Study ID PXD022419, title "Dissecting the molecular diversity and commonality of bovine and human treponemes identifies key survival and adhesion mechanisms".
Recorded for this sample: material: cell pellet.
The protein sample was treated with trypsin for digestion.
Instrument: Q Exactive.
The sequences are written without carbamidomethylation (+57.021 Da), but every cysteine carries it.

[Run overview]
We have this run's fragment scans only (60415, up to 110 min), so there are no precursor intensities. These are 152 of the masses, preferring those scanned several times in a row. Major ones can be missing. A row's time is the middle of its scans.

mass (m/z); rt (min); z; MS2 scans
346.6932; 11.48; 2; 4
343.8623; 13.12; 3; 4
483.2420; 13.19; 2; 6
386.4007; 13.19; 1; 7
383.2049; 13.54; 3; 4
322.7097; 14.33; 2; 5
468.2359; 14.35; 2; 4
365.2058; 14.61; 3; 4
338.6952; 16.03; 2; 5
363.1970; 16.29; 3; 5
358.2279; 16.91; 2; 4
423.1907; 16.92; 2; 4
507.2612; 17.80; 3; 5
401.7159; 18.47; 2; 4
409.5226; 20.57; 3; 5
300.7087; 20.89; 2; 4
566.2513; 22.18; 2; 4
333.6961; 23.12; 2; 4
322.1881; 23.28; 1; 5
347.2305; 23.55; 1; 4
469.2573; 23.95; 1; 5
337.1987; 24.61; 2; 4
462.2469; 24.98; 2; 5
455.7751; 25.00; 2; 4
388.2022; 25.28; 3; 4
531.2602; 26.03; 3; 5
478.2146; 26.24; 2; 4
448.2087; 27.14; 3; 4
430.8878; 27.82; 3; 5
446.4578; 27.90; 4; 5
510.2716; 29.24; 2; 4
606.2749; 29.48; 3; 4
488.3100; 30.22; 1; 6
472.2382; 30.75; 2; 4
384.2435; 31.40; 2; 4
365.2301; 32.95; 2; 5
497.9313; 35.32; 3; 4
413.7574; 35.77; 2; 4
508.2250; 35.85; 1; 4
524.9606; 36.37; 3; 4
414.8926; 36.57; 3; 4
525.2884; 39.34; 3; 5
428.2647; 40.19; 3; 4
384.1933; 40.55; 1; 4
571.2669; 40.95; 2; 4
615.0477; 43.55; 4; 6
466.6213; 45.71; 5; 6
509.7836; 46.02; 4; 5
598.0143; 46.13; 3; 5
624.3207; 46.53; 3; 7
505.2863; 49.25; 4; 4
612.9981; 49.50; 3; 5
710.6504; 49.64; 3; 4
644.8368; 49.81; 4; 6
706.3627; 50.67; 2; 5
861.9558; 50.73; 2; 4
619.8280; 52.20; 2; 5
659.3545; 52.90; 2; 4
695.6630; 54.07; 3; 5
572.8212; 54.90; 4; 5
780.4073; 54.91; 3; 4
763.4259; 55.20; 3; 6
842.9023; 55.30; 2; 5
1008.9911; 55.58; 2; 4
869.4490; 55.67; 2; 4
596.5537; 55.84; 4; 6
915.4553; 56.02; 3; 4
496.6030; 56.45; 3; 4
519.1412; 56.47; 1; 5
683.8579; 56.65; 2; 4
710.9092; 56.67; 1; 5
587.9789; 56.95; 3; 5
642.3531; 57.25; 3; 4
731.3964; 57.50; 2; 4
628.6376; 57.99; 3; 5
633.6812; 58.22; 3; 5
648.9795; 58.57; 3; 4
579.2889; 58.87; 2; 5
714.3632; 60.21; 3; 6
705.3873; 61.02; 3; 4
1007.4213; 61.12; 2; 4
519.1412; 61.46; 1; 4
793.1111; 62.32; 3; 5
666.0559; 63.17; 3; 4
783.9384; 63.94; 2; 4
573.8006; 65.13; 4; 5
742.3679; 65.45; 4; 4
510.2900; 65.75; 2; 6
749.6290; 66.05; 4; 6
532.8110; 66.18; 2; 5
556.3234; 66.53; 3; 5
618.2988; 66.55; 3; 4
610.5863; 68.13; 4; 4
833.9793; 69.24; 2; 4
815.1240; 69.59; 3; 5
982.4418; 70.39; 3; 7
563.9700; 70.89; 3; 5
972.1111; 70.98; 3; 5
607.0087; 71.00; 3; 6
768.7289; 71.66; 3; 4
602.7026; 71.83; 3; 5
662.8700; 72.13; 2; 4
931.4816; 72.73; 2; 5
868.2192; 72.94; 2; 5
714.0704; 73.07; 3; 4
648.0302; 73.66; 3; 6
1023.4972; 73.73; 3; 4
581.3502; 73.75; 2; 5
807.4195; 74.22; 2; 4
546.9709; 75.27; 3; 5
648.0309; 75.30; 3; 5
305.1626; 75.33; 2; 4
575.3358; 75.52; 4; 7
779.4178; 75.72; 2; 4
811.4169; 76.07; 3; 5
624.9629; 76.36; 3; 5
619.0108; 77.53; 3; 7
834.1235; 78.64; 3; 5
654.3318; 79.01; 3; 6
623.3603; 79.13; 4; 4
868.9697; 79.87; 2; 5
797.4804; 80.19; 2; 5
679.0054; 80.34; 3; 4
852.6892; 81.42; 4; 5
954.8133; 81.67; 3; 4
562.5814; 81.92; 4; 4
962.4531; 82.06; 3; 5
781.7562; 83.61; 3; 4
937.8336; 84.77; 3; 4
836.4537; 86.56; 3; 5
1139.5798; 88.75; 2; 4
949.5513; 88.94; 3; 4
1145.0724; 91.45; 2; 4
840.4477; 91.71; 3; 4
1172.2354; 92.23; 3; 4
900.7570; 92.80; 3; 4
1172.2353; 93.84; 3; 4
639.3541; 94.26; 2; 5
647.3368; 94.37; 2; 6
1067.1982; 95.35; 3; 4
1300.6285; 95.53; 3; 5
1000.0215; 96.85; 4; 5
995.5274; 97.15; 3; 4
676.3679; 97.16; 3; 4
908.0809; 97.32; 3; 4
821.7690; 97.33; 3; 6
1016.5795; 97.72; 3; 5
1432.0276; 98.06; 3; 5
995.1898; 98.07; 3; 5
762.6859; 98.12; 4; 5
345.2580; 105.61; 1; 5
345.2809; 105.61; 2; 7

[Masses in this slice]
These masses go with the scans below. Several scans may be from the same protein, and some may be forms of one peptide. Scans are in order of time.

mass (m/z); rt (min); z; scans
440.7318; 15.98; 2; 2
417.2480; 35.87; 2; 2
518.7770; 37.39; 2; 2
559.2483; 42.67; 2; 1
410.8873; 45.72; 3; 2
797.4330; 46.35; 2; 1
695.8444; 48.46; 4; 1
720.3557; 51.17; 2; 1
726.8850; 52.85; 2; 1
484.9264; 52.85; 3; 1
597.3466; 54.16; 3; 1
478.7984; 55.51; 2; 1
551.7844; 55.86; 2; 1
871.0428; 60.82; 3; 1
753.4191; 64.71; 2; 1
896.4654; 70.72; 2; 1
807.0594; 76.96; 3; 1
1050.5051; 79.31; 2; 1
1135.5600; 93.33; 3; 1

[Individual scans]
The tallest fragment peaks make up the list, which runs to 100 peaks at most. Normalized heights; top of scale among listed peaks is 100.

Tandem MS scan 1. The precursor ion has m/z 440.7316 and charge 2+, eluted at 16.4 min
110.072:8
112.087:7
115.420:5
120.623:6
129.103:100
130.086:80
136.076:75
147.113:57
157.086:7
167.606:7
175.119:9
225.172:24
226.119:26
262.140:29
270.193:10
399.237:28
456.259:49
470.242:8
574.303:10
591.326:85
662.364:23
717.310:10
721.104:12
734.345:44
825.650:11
Assigned peaks: 112.087 immonium R-17, 129.103 y1-18, 130.086 y1-17, 136.076 immonium Y, 147.113 y1, 262.140 y2, 270.193 b2, 399.237 b3, 456.259 b4, 734.345 b6
Possible peptides: {"RIEGYDK": "98%"}

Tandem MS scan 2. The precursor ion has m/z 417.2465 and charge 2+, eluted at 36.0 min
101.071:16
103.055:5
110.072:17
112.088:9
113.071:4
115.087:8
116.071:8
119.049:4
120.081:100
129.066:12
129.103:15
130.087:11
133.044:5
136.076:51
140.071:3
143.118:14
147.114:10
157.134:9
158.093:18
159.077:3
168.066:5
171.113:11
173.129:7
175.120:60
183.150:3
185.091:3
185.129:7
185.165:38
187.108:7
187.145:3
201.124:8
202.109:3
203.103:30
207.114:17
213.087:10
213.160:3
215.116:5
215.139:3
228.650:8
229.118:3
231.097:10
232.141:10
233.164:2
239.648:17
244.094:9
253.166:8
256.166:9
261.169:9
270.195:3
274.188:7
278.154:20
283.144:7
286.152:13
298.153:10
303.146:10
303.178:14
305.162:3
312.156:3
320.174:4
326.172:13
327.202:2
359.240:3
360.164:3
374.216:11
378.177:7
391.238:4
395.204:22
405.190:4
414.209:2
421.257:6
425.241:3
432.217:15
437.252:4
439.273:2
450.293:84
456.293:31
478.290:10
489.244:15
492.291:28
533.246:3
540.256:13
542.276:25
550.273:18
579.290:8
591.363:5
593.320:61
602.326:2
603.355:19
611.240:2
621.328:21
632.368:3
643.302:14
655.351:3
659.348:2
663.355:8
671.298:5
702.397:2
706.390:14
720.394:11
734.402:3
Assigned peaks: 129.103 y1-18, 130.087 y1-17, 147.114 y1, 185.165 a2, 213.160 b2, 278.154 y2, 374.216 y3-17, 391.238 y3, 425.241 b4-18, 492.291 y4, 621.328 y5, 702.397 y6-18, 720.394 y6
Possible peptides: {"LVETLMK": "90%"}
Looks chimeric with: LRAHDLFYGR (3+), giving 175.120 y1, 232.141 y2, 270.195 b2, 395.204 y3, 478.290 b4, 542.276 y4, 593.320 b5

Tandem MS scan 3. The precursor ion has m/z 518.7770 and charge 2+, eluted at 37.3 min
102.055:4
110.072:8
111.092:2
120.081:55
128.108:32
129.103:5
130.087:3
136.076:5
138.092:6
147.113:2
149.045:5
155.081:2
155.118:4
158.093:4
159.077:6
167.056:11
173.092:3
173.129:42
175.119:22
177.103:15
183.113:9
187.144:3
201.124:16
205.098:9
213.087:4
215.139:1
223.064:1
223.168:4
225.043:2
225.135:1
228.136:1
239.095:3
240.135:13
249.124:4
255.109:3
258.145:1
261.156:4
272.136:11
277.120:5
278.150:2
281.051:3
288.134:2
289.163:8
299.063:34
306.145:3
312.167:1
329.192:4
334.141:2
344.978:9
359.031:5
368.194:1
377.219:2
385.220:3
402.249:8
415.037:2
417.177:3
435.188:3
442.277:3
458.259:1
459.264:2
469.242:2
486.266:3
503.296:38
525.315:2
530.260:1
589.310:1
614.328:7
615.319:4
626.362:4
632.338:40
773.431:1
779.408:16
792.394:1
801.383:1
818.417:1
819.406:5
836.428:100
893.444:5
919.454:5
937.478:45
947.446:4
Assigned peaks: 102.055 immonium E, 120.081 immonium F, 158.093 y1-17, 159.077 internal TG, 173.129 a2, 175.119 y1, 177.103 internal GF-28, 183.113 b2-18, 187.144 internal TL-28, 201.124 b2, 205.098 internal GF, 215.139 internal TL, 228.136 internal LN, 240.135 b3-18, 249.124 internal FE-28, 258.145 b3, 272.136 y2-17, 277.120 internal FE, 288.134 internal TGF-18, 289.163 y2, 306.145 internal TGF, 334.141 internal GFE, 385.220 y3-17, 402.249 y3, 435.188 internal TGFE, 469.242 y8^2, 486.266 y4-17, 503.296 y4, 614.328 y5-18, 632.338 y5, 779.408 y6, 818.417 y7-18, 819.406 y7-17, 836.428 y7, 937.478 y8
Possible peptides: {"VTGFETLNR": "99%"}

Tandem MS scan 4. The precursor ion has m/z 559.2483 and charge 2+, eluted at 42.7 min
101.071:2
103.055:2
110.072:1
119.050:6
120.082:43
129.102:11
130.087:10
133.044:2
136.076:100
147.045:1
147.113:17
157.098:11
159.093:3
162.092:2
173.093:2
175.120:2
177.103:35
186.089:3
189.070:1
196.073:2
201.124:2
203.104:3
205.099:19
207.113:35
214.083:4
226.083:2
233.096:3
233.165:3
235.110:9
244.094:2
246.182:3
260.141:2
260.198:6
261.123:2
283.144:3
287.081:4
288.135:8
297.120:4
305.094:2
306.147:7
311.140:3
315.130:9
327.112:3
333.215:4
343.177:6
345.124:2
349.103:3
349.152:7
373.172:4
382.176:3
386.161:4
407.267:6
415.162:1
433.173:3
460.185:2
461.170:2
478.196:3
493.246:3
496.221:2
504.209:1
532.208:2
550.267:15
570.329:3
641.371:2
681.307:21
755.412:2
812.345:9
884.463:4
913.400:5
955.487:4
Assigned peaks: 120.082 immonium F, 129.102 y1-18, 130.087 y1-17, 133.044 immonium C(cam), 147.113 y1, 177.103 a2, 205.099 b2, 246.182 y2, 287.081 internal GCS-18, 288.135 b3-18, 305.094 internal GCS, 306.147 b3, 333.215 y3, 349.103 internal MGC, 493.246 y4, 550.267 y5, 681.307 y6, 812.345 y7, 913.400 y8
Possible peptides: {"GFTMMGCSVK": "99%"}
Looks chimeric with: YAENAYFIK (2+), giving 235.110 b2, 260.198 y2, 407.267 y3, 478.196 b4, 570.329 y4, 641.371 y5, 755.412 y6, 955.487 y8

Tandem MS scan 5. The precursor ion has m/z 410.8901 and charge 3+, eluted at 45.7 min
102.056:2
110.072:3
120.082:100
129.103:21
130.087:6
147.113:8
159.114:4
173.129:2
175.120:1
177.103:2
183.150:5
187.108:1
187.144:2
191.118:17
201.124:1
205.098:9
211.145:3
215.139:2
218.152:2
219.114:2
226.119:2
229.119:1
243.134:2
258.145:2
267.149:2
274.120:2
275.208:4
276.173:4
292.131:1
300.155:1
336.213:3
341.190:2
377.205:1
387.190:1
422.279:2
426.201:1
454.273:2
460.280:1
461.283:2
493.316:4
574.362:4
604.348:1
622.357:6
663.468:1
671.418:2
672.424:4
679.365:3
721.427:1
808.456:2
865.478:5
Assigned peaks: 102.056 immonium E, 120.082 immonium F, 129.103 y1-18, 130.087 y1-17, 147.113 y1, 159.114 internal SV-28, 177.103 internal FG-28, 187.108 internal SV, 191.118 a2, 201.124 internal VE-28, 205.098 internal FG, 219.114 b2, 229.119 internal VE, 274.120 internal FGS-18, 275.208 y2, 276.173 internal FK, 292.131 internal FGS, 300.155 internal VEA, 387.190 internal SVEA, 422.279 y3, 493.316 y4, 604.348 y5-18, 622.357 y5, 721.427 y6, 808.456 y7, 865.478 y8
Possible peptides: {"AFFGSVEAFKK": "99%"}

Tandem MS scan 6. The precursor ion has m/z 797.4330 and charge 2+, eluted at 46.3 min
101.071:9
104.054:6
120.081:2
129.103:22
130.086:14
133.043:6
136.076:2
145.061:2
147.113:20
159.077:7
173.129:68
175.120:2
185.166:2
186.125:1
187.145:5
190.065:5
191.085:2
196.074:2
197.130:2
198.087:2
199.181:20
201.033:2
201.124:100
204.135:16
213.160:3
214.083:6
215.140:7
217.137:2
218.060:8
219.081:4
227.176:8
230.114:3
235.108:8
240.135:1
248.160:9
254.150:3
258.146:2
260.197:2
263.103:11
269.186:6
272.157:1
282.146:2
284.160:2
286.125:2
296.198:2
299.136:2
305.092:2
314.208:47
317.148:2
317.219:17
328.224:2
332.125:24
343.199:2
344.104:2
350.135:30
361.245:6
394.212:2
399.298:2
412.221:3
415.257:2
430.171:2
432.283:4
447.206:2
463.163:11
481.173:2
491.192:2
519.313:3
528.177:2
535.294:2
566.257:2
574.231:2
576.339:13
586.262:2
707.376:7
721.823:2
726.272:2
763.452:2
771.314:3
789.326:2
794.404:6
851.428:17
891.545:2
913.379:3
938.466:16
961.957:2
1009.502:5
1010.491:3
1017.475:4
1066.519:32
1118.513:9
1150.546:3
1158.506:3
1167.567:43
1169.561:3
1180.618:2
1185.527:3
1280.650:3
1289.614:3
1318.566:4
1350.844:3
Assigned peaks: 104.054 immonium M, 129.103 y1-18, 130.086 y1-17, 145.061 internal SG, 147.113 y1, 159.077 internal TG, 173.129 a2, 185.166 internal VL-28, 187.145 internal IT-28, 191.085 internal SM-28, 197.130 internal IT-18, 199.181 internal LI-28, 201.124 b2, 213.160 internal VL, 215.140 internal IT, 219.081 internal SM, 227.176 internal LI, 230.114 internal TGA, 260.197 y2, 296.198 b3-18, 314.208 b3, 317.148 internal TGAS, 328.224 internal LIT, 343.199 internal ITGA, 361.245 y3, 415.257 y4-17, 432.283 y4, 519.313 y5, 576.339 y6, 707.376 y7, 794.404 y8, 851.428 y9, 938.466 y10, 1009.502 y11, 1066.519 y12, 1150.546 y13-17, 1167.567 y13, 1280.650 y14
Possible peptides: {"TVLITGASGSMGSATLK": "99%"}

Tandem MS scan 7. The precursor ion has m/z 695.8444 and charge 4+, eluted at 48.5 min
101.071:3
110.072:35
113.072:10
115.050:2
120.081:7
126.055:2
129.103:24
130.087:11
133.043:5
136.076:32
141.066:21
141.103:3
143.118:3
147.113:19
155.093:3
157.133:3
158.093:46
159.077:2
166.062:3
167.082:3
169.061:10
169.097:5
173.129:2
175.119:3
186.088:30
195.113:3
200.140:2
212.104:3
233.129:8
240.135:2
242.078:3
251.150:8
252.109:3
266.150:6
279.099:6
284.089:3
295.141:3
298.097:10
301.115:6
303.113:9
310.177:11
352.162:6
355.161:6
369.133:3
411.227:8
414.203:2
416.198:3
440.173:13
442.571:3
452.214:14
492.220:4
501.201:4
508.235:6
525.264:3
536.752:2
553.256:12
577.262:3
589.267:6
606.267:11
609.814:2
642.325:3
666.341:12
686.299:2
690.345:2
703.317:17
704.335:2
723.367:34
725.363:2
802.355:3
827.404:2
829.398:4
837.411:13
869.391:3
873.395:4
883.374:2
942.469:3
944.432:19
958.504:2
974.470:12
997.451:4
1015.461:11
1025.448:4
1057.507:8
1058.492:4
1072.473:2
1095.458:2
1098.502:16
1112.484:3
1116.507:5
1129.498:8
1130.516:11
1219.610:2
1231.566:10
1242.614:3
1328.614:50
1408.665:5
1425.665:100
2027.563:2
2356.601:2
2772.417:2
Assigned peaks: 101.071 immonium Q, 110.072 immonium H, 129.103 y1-18, 130.087 y1-17, 133.043 immonium C(cam), 136.076 immonium Y, 141.103 internal PA-28, 147.113 y1, 158.093 a2, 169.061 b2-17, 169.097 internal PA, 186.088 b2, 195.113 internal PP, 212.104 internal NP, 240.135 internal PAA, 251.150 internal IH, 252.109 internal HN, 266.150 internal PPA, 279.099 internal DY, 284.089 b3-17, 298.097 internal HC, 301.115 b3, 303.113 internal CAA, 310.177 y2, 355.161 internal PAAD, 369.133 internal HCA, 411.227 y3, 414.203 b7^2, 416.198 internal CAAI, 440.173 internal HCAA, 452.214 internal PPAAD, 492.220 internal PAADH, 577.262 b5, 606.267 internal PAADHN, 690.345 b6, 704.335 y13-18^2, 723.367 y6, 827.404 b7, 837.411 y7, 974.470 y8, 1058.492 b9, 1072.473 y9-17, 1112.484 b10-17, 1129.498 b10, 1231.566 y11, 1242.614 b11, 1328.614 y12, 1408.665 y13-17, 1425.665 y13
Possible peptides: {"NADYIIHCAAIIPPAADHNPSQTYK": "99%"}

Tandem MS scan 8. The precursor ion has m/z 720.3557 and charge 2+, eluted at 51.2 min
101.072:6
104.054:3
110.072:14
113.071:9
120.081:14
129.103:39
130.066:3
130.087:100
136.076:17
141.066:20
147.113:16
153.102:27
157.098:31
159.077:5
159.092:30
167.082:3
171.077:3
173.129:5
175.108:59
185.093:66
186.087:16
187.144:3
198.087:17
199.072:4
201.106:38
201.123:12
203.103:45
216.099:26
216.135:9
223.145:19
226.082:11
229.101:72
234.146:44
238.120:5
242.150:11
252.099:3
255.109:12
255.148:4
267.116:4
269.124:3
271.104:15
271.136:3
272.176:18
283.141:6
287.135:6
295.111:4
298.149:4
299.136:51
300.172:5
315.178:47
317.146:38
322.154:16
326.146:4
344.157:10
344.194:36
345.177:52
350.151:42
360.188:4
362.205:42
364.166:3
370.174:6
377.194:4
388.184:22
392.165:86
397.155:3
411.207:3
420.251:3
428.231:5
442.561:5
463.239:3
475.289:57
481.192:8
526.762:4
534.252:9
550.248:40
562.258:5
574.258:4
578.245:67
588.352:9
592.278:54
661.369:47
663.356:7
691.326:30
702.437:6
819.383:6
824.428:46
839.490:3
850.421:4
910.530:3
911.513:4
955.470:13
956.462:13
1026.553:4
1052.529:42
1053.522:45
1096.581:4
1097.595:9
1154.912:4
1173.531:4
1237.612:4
Assigned peaks: 101.072 immonium Q, 104.054 immonium M, 129.103 y1-18, 130.087 y1-17, 136.076 immonium Y, 147.113 y1, 159.092 immonium W, 175.108 a2, 185.093 b2-18, 186.087 internal NA, 198.087 internal TN-18, 201.106 internal PM-28, 203.103 b2, 216.099 internal TN, 216.135 y2-18, 229.101 internal PM, 234.146 y2, 242.150 internal IQ, 267.116 internal MY-28, 269.124 internal TNA-18, 272.176 internal WI-28, 283.141 internal NAP, 287.135 internal TNA, 295.111 internal MY, 299.136 b3-18, 300.172 internal WI, 317.146 b3, 322.154 internal YW-28, 344.194 y3-18, 345.177 y3-17, 350.151 internal YW, 360.188 a4, 362.205 y3, 370.174 b4-18, 388.184 b4, 392.165 internal PMY, 428.231 internal WIQ, 475.289 y4, 481.192 internal MYW, 526.762 y8^2, 578.245 internal PMYW, 661.369 y5, 691.326 internal PMYWI, 819.383 internal PMYWIQ, 824.428 y6, 955.470 y7, 1052.529 y8, 1237.612 y10
Possible peptides: {"TTNAPMYWIQSK": "99%"}

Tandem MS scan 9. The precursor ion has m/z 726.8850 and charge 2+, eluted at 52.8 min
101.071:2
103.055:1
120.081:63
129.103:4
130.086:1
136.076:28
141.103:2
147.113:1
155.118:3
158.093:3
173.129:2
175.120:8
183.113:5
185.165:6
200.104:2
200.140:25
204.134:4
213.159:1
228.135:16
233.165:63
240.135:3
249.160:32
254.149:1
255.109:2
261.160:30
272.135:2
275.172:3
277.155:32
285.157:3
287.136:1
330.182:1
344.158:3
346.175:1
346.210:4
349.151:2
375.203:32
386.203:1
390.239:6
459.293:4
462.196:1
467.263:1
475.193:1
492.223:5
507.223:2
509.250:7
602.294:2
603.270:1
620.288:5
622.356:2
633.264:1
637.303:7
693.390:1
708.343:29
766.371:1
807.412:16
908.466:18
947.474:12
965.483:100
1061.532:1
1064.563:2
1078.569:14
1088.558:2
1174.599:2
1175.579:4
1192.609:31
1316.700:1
Assigned peaks: 101.071 immonium Q, 120.081 immonium F, 136.076 immonium Y, 158.093 y1-17, 175.120 y1, 200.104 internal AQ, 200.140 internal IN-28, 228.135 internal IN, 233.165 a2, 261.160 b2, 272.135 y2-17, 285.157 internal NIG, 349.151 internal QYG, 375.203 b3, 386.203 internal NIGT, 492.223 y4-17, 509.250 y4, 637.303 y5, 708.343 y6, 807.412 y7, 908.466 y8, 947.474 y9-18, 965.483 y9, 1061.532 y10-17, 1078.569 y10, 1174.599 y11-18, 1175.579 y11-17, 1192.609 y11
Possible peptides: {"FINIGTVAQYGNR": "99%"}
Looks chimeric with: IYLVGTNAYIAAGK (2+), giving 147.113 y1, 204.134 y2, 275.172 y3, 277.155 b2, 346.210 y4, 390.239 b3, 459.293 y5, 622.356 y6, 693.390 y7

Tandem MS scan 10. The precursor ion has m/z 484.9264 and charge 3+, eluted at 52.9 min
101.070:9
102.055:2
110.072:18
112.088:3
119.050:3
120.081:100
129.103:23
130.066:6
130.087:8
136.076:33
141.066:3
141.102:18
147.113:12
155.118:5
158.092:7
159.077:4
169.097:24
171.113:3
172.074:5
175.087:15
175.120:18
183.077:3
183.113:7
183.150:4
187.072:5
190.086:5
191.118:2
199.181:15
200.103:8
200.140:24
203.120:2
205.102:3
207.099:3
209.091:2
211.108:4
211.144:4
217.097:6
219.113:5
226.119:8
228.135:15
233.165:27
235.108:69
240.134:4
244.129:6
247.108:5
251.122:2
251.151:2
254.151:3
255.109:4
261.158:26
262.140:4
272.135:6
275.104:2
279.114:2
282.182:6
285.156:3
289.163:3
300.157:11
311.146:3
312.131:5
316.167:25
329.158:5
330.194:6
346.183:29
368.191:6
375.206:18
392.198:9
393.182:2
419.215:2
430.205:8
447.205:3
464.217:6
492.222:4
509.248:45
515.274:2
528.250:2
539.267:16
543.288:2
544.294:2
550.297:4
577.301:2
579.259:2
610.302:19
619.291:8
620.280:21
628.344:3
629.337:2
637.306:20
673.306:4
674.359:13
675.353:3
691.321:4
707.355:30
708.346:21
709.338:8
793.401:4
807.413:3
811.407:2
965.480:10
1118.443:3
The same neutral mass as scan 9, in a different charge state and at about the same time. The peaks in common include scan 9's b2, b3, y1, y4, y5, y6, y7 and y9.
Assigned peaks: 101.070 immonium Q, 112.088 immonium R-17, 120.081 immonium F, 136.076 immonium Y, 158.092 y1-17, 175.120 y1, 233.165 a2, 261.158 b2, 272.135 y2-17, 285.156 internal NIG, 289.163 y2, 329.158 y3-17, 346.183 y3, 375.206 b3, 492.222 y4-17, 509.248 y4, 620.280 y5-17, 628.344 b6-18, 629.337 b6-17, 637.306 y5, 691.321 y6-17, 708.346 y6, 807.413 y7, 965.480 y9
Possible peptides: {"FINIGTVAQYGNR": "99%"}
Looks chimeric with: IIGELIHPIAMDK (3+), giving 147.113 y1, 262.140 y2, 393.182 y3, 464.217 y4, 577.301 y5, 674.359 y6

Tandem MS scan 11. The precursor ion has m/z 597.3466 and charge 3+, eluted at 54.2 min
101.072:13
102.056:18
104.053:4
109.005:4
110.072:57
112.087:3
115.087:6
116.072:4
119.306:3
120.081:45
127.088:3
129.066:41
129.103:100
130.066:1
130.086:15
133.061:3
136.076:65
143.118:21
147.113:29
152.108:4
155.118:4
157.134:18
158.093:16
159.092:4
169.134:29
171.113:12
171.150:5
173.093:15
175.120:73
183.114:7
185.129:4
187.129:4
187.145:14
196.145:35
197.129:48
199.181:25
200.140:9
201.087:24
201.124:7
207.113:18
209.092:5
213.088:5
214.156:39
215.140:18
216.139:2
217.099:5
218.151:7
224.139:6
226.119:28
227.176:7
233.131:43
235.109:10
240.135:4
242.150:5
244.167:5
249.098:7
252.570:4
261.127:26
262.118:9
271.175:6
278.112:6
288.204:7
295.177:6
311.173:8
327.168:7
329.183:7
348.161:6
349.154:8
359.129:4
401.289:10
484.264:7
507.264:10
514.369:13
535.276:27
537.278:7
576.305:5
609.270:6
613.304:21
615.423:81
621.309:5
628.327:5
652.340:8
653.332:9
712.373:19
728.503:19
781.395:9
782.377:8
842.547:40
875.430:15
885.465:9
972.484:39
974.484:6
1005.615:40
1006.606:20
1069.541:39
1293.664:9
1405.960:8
Assigned peaks: 101.072 a1, 102.056 immonium E, 112.087 immonium R-17, 136.076 immonium Y, 158.093 y1-17, 175.120 y1, 214.156 a2, 224.139 b2-18, 242.150 b2, 271.175 y2-17, 288.204 y2, 295.177 b3-18, 311.173 internal NIT-18, 329.183 internal NIT, 401.289 y3, 514.369 y4, 615.423 y5, 728.503 y6, 842.547 y7, 1005.615 y8
Possible peptides: {"QIAETNKYNITILLR": "99%"}
Looks chimeric with: M(+15.99)ISFNIPPYVETAHR (3+), giving 261.127 b2, 348.161 b3, 484.264 y4, 609.270 b5, 613.304 y5, 712.373 y6, 1069.541 y9

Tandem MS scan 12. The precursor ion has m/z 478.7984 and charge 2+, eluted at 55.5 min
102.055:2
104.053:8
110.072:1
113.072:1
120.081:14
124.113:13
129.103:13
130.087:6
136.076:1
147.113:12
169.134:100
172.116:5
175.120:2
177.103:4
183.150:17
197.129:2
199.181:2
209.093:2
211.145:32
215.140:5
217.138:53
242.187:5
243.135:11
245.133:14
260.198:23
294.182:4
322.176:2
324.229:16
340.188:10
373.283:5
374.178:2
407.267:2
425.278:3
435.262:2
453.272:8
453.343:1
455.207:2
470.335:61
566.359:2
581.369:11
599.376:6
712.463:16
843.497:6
Assigned peaks: 102.055 immonium E, 104.053 immonium M, 129.103 y1-18, 130.087 y1-17, 147.113 y1, 183.150 internal PL-28, 211.145 internal PL, 215.140 internal IE-28, 217.138 a2, 242.187 y2-18, 243.135 internal IE, 245.133 b2, 260.198 y2, 322.176 internal IEP-18, 324.229 internal PLL, 340.188 internal IEP, 373.283 y3, 374.178 internal MIE, 453.272 internal IEPL, 470.335 y4, 581.369 y5-18, 599.376 y5, 712.463 y6, 843.497 y7
Possible peptides: {"LMIEPLLK": "99%"}

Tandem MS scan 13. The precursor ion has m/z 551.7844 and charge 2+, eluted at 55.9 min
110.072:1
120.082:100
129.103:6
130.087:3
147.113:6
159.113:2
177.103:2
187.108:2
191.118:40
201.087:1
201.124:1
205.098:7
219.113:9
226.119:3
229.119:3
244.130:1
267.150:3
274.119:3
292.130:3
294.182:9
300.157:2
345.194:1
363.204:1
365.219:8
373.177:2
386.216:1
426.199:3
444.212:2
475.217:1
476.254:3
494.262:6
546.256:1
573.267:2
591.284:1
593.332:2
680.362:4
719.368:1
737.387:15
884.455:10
Relative to scan 5, this peptide measures about 128.09 Da lighter. Shared peaks include scan 5's b2 and y1. Shifted by that mass: scan 5's y3 to 294.182 (y2 here), y4 to 365.219 (y3 here), y5 to 494.262 (y4 here), y6 to 593.332 (y5 here), y7 to 680.362 (y6 here).
Assigned peaks: 120.082 immonium F, 129.103 y1-18, 130.087 y1-17, 147.113 y1, 159.113 internal SV-28, 177.103 internal FG-28, 187.108 internal SV, 191.118 a2, 201.087 internal EA, 201.124 internal VE-28, 205.098 internal FG, 219.113 b2, 226.119 internal GSV-18, 229.119 internal VE, 244.130 internal GSV, 274.119 internal FGS-18, 292.130 internal FGS, 294.182 y2, 300.157 internal VEA, 365.219 y3, 476.254 y4-18, 494.262 y4, 593.332 y5, 680.362 y6, 719.368 y7-18, 737.387 y7, 884.455 y8
Possible peptides: {"AFFGSVEAFK": "99%"}

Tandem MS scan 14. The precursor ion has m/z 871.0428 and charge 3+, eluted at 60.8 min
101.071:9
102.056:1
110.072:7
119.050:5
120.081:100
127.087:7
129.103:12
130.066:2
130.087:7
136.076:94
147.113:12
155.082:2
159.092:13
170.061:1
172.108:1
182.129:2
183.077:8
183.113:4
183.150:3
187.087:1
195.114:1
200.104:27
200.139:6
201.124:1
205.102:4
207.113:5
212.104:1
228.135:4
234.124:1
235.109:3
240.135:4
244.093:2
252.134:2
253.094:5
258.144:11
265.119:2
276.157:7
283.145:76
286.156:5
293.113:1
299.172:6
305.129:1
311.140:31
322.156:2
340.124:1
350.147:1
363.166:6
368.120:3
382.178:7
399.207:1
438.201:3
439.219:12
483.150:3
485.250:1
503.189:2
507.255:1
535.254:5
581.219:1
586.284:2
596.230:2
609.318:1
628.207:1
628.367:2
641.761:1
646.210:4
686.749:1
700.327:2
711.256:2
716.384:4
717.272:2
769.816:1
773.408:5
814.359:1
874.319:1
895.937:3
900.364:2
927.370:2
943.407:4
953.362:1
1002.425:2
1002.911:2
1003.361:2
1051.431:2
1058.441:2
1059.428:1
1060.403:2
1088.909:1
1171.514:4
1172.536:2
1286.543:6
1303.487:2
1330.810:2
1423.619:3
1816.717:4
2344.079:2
Assigned peaks: 101.071 immonium Q, 102.056 immonium E, 110.072 immonium H, 120.081 immonium F, 129.103 y1-18, 130.066 y2-17^2, 130.087 y1-17, 136.076 immonium Y, 147.113 y1, 159.092 immonium W, 172.108 internal AQ-28, 200.104 internal AQ, 200.139 internal QV-28, 207.113 internal YA-28, 228.135 internal QV, 235.109 internal YA, 244.093 internal EN, 253.094 internal DH, 258.144 y2-18, 265.119 internal YE-28, 276.157 y2, 283.145 a2, 293.113 internal YE, 299.172 internal AQV, 311.140 b2, 322.156 internal WY-28, 350.147 internal WY, 363.166 internal YAQ, 368.120 internal DDH, 382.178 b3, 439.219 y3, 485.250 internal AQVW, 586.284 y4, 700.327 y5, 769.816 y12^2, 814.359 y6, 900.364 y14-17^2, 943.407 y7, 1051.431 y16^2, 1058.441 y8, 1171.514 y9, 1286.543 y10, 1423.619 y11, 1816.717 y14
Possible peptides: {"FYAQVWYDDHDLDENNFYEK": "99%"}

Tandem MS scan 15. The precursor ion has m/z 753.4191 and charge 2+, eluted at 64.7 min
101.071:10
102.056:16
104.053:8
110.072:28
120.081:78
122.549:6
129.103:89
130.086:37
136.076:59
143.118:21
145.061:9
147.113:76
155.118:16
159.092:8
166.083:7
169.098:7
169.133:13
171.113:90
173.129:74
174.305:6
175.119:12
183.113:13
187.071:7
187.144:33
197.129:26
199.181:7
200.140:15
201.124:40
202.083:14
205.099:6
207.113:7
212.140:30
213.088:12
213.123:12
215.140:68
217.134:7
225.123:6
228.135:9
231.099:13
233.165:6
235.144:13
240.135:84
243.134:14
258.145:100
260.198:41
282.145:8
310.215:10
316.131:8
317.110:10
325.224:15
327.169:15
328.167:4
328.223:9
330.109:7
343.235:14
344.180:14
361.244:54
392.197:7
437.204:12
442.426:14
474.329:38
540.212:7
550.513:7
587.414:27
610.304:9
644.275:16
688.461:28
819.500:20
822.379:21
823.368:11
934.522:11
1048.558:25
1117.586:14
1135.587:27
Assigned peaks: 104.053 immonium M, 129.103 y1-18, 130.086 y1-17, 143.118 a2, 145.061 internal GS, 147.113 y1, 171.113 b2, 173.129 internal SL-28, 183.113 internal SL-18, 187.144 internal TL-28, 197.129 internal TL-18, 201.124 internal SL, 202.083 internal SN, 215.140 internal TL, 240.135 b3-18, 258.145 b3, 260.198 y2, 310.215 internal TLL-18, 317.110 internal SND, 328.223 internal TLL, 343.235 y3-18, 361.244 y3, 474.329 y4, 587.414 y5, 688.461 y6, 819.500 y7, 934.522 y8, 1117.586 y10-18
Possible peptides: {"LGSLSNDMTLLTLK": "99%"}
Looks chimeric with: ELTELVPDAFNMK (2+), giving 243.134 b2, 344.180 b3, 392.197 y3, 610.304 y5, 822.379 y7

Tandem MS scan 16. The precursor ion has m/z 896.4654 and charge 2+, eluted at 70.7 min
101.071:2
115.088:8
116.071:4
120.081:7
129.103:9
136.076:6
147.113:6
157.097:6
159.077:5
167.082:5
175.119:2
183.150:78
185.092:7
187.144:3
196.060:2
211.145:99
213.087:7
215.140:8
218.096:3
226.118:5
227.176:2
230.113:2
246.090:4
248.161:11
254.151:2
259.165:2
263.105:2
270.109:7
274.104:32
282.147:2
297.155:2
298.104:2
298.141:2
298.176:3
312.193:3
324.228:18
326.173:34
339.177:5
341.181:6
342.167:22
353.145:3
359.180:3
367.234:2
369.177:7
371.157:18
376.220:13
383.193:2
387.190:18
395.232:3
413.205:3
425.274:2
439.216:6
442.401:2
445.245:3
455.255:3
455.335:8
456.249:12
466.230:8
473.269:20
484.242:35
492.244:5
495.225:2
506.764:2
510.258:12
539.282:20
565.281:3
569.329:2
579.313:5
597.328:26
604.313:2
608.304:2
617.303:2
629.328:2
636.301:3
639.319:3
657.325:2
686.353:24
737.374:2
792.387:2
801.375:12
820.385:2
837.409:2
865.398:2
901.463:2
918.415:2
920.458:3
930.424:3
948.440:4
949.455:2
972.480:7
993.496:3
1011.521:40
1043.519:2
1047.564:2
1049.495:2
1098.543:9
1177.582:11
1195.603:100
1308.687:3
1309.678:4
Assigned peaks: 120.081 immonium F, 129.103 y1-18, 136.076 immonium Y, 147.113 y1, 157.097 internal PS-28, 159.077 b2, 167.082 internal PS-18, 183.150 internal PL-28, 185.092 internal PS, 211.145 internal PL, 213.087 internal DP, 227.176 internal LL, 230.113 internal GAT, 248.161 y2, 263.105 internal DF, 270.109 internal GDP, 274.104 b3, 282.147 internal PSP, 298.176 internal LPS, 324.228 internal PLL, 326.173 internal DPL, 353.145 b4-18, 371.157 b4, 376.220 y4, 383.193 internal GDPL, 395.232 internal LPSP, 413.205 internal SPLD, 456.249 a5, 466.230 b5-18, 484.242 b5, 510.258 internal PSPLD, 539.282 y5, 569.329 a6, 579.313 b6-18, 597.328 b6, 636.301 internal PLDFY, 657.325 internal PSPLDF, 686.353 y6, 801.375 y7, 1011.521 y9, 1098.543 y10, 1177.582 y11-18, 1195.603 y11, 1308.687 y12
Possible peptides: {"TGDPLLPSPLDFYGATK": "99%"}

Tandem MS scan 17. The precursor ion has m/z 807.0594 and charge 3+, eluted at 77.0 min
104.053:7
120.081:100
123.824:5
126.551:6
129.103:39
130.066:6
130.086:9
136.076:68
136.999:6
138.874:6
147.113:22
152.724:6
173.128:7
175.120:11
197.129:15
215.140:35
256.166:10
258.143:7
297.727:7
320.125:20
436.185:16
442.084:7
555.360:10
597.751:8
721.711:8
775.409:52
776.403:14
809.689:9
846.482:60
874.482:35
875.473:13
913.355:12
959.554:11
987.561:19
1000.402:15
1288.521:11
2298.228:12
Assigned peaks: 120.081 immonium F, 129.103 y1-18, 130.066 y2-17^2, 130.086 y1-17, 136.076 immonium Y, 147.113 y1, 258.143 y2-18, 320.125 internal FGD, 436.185 y3, 775.409 b6, 846.482 a7, 874.482 b7, 987.561 b8, 1000.402 y8
Possible peptides: {"YREVLNVIFGDLSDFNTCEK": "90%"}

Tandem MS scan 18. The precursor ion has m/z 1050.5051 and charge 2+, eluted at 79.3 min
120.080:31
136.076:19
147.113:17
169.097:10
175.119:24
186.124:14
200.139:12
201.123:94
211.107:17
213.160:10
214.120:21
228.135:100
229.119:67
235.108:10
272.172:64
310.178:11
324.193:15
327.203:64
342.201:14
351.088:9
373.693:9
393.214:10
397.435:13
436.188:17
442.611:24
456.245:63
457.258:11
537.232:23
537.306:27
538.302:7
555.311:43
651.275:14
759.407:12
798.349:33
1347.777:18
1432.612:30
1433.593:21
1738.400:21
Relative to scan 17, the neutral mass is about 319.16 Da lighter. Shared peaks include that scan's y1 and y3. Shifted by that mass: scan 17's b6 to 456.245 (b4 here), b7 to 555.311 (b5 here).
Assigned peaks: 120.080 immonium F, 147.113 y1, 186.124 internal NV-28, 200.139 internal LN-28, 201.123 a2, 211.107 b2-18, 213.160 internal VL, 214.120 internal NV, 228.135 internal LN, 229.119 b2, 324.193 b3-18, 327.203 internal VLN, 342.201 b3, 436.188 y3, 456.245 b4, 537.232 y4, 537.306 b5-18, 555.311 b5, 651.275 y5, 798.349 y6, 1432.612 y12
Possible peptides: {"EVLNVIFGDLSDFNTCEK": "99%"}

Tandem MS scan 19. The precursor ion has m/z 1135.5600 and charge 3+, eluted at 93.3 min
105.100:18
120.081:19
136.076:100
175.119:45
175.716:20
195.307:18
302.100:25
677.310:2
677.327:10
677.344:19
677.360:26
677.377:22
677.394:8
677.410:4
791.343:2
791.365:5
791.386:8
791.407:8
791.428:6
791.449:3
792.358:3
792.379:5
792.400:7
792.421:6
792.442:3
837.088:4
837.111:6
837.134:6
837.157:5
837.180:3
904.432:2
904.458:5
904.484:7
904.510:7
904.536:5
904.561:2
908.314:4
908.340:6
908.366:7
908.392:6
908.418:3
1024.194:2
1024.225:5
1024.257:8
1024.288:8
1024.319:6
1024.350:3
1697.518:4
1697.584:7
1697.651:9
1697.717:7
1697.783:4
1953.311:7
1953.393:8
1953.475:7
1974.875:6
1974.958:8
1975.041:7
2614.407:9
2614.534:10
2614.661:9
Assigned peaks: 120.081 immonium F, 136.076 immonium Y, 175.119 y1, 302.100 internal DEG, 677.360 y5, 791.407 y6, 904.484 y7, 908.366 b9
Possible peptides: {"LFGSDTDGDLLVDEGVAYQLYTQLNPYLER": "60%"}

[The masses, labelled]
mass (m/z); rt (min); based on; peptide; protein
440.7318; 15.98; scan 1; RIEGYDK; Flagellar hook-associated protein 2 (A0AAE6M8C7)
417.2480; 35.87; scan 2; LVETLMK; Flagellar hook-associated protein 2 (A0AAE6M8C7)
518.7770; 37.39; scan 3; VTGFETLNR; Uncharacterized protein (A0A0B7GT21)
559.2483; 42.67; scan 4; GFTMMGCSVK; Uncharacterized protein (A0A0B7GT21)
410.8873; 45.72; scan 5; AFFGSVEAFKK; Uncharacterized protein (A0A0B7GT21)
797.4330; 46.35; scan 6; TVLITGASGSMGSATLK; Uncharacterized protein (A0A0B7GT21)
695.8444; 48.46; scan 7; NADYIIHCAAIIPPAADHNPSQTYK; Uncharacterized protein (A0A0B7GT21)
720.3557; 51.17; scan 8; TTNAPMYWIQSK; Uncharacterized protein (A0A0B7GT21)
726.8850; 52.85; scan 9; FINIGTVAQYGNR; Uncharacterized protein (A0A0B7GT21)
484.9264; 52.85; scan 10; FINIGTVAQYGNR; Uncharacterized protein (A0A0B7GT21)
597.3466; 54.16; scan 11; QIAETNKYNITILLR; Uncharacterized protein (A0A0B7GT21)
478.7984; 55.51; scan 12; LMIEPLLK; Uncharacterized protein (A0A0B7GT21)
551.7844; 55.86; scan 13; AFFGSVEAFK; Uncharacterized protein (A0A0B7GT21)
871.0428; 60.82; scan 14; FYAQVWYDDHDLDENNFYEK; Uncharacterized protein (A0A0B7GT21)
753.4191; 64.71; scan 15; LGSLSNDMTLLTLK; Flagellar hook-associated protein 2 (A0AAE6M8C7)
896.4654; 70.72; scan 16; TGDPLLPSPLDFYGATK; Uncharacterized protein (A0A0B7GT21)
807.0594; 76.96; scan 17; YREVLNVIFGDLSDFNTCEK; Uncharacterized protein (A0A0B7GT21)
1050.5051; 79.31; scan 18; EVLNVIFGDLSDFNTCEK; Uncharacterized protein (A0A0B7GT21)
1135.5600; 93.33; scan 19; LFGSDTDGDLLVDEGVAYQLYTQLNPYLER (uncertain); Flagellar hook-associated protein 2 (A0AAE6M8C7), if the peptide is right

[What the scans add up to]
- Scans 1, 2 and 15: 3 peptides of Flagellar hook-associated protein 2 (FUT82_09650, A0AAE6M8C7, Treponema phagedenis). These scans cover residues 17-23, 489-502 and 619-625 of its 669 residues. Scan 19 may belong here too.
- Scans 3, 4, 5, 6, 7, 8, 9, 10, 11, 12, 13, 14, 16, 17 and 18: 14 peptides of Uncharacterized protein (TPHV1_20145, A0A0B7GT21, Treponema phagedenis). These scans cover residues 4-35, 51-70, 74-98, 122-134, 143-159, 249-267, 329-348, 355-365 and 490-509 of its 512 residues.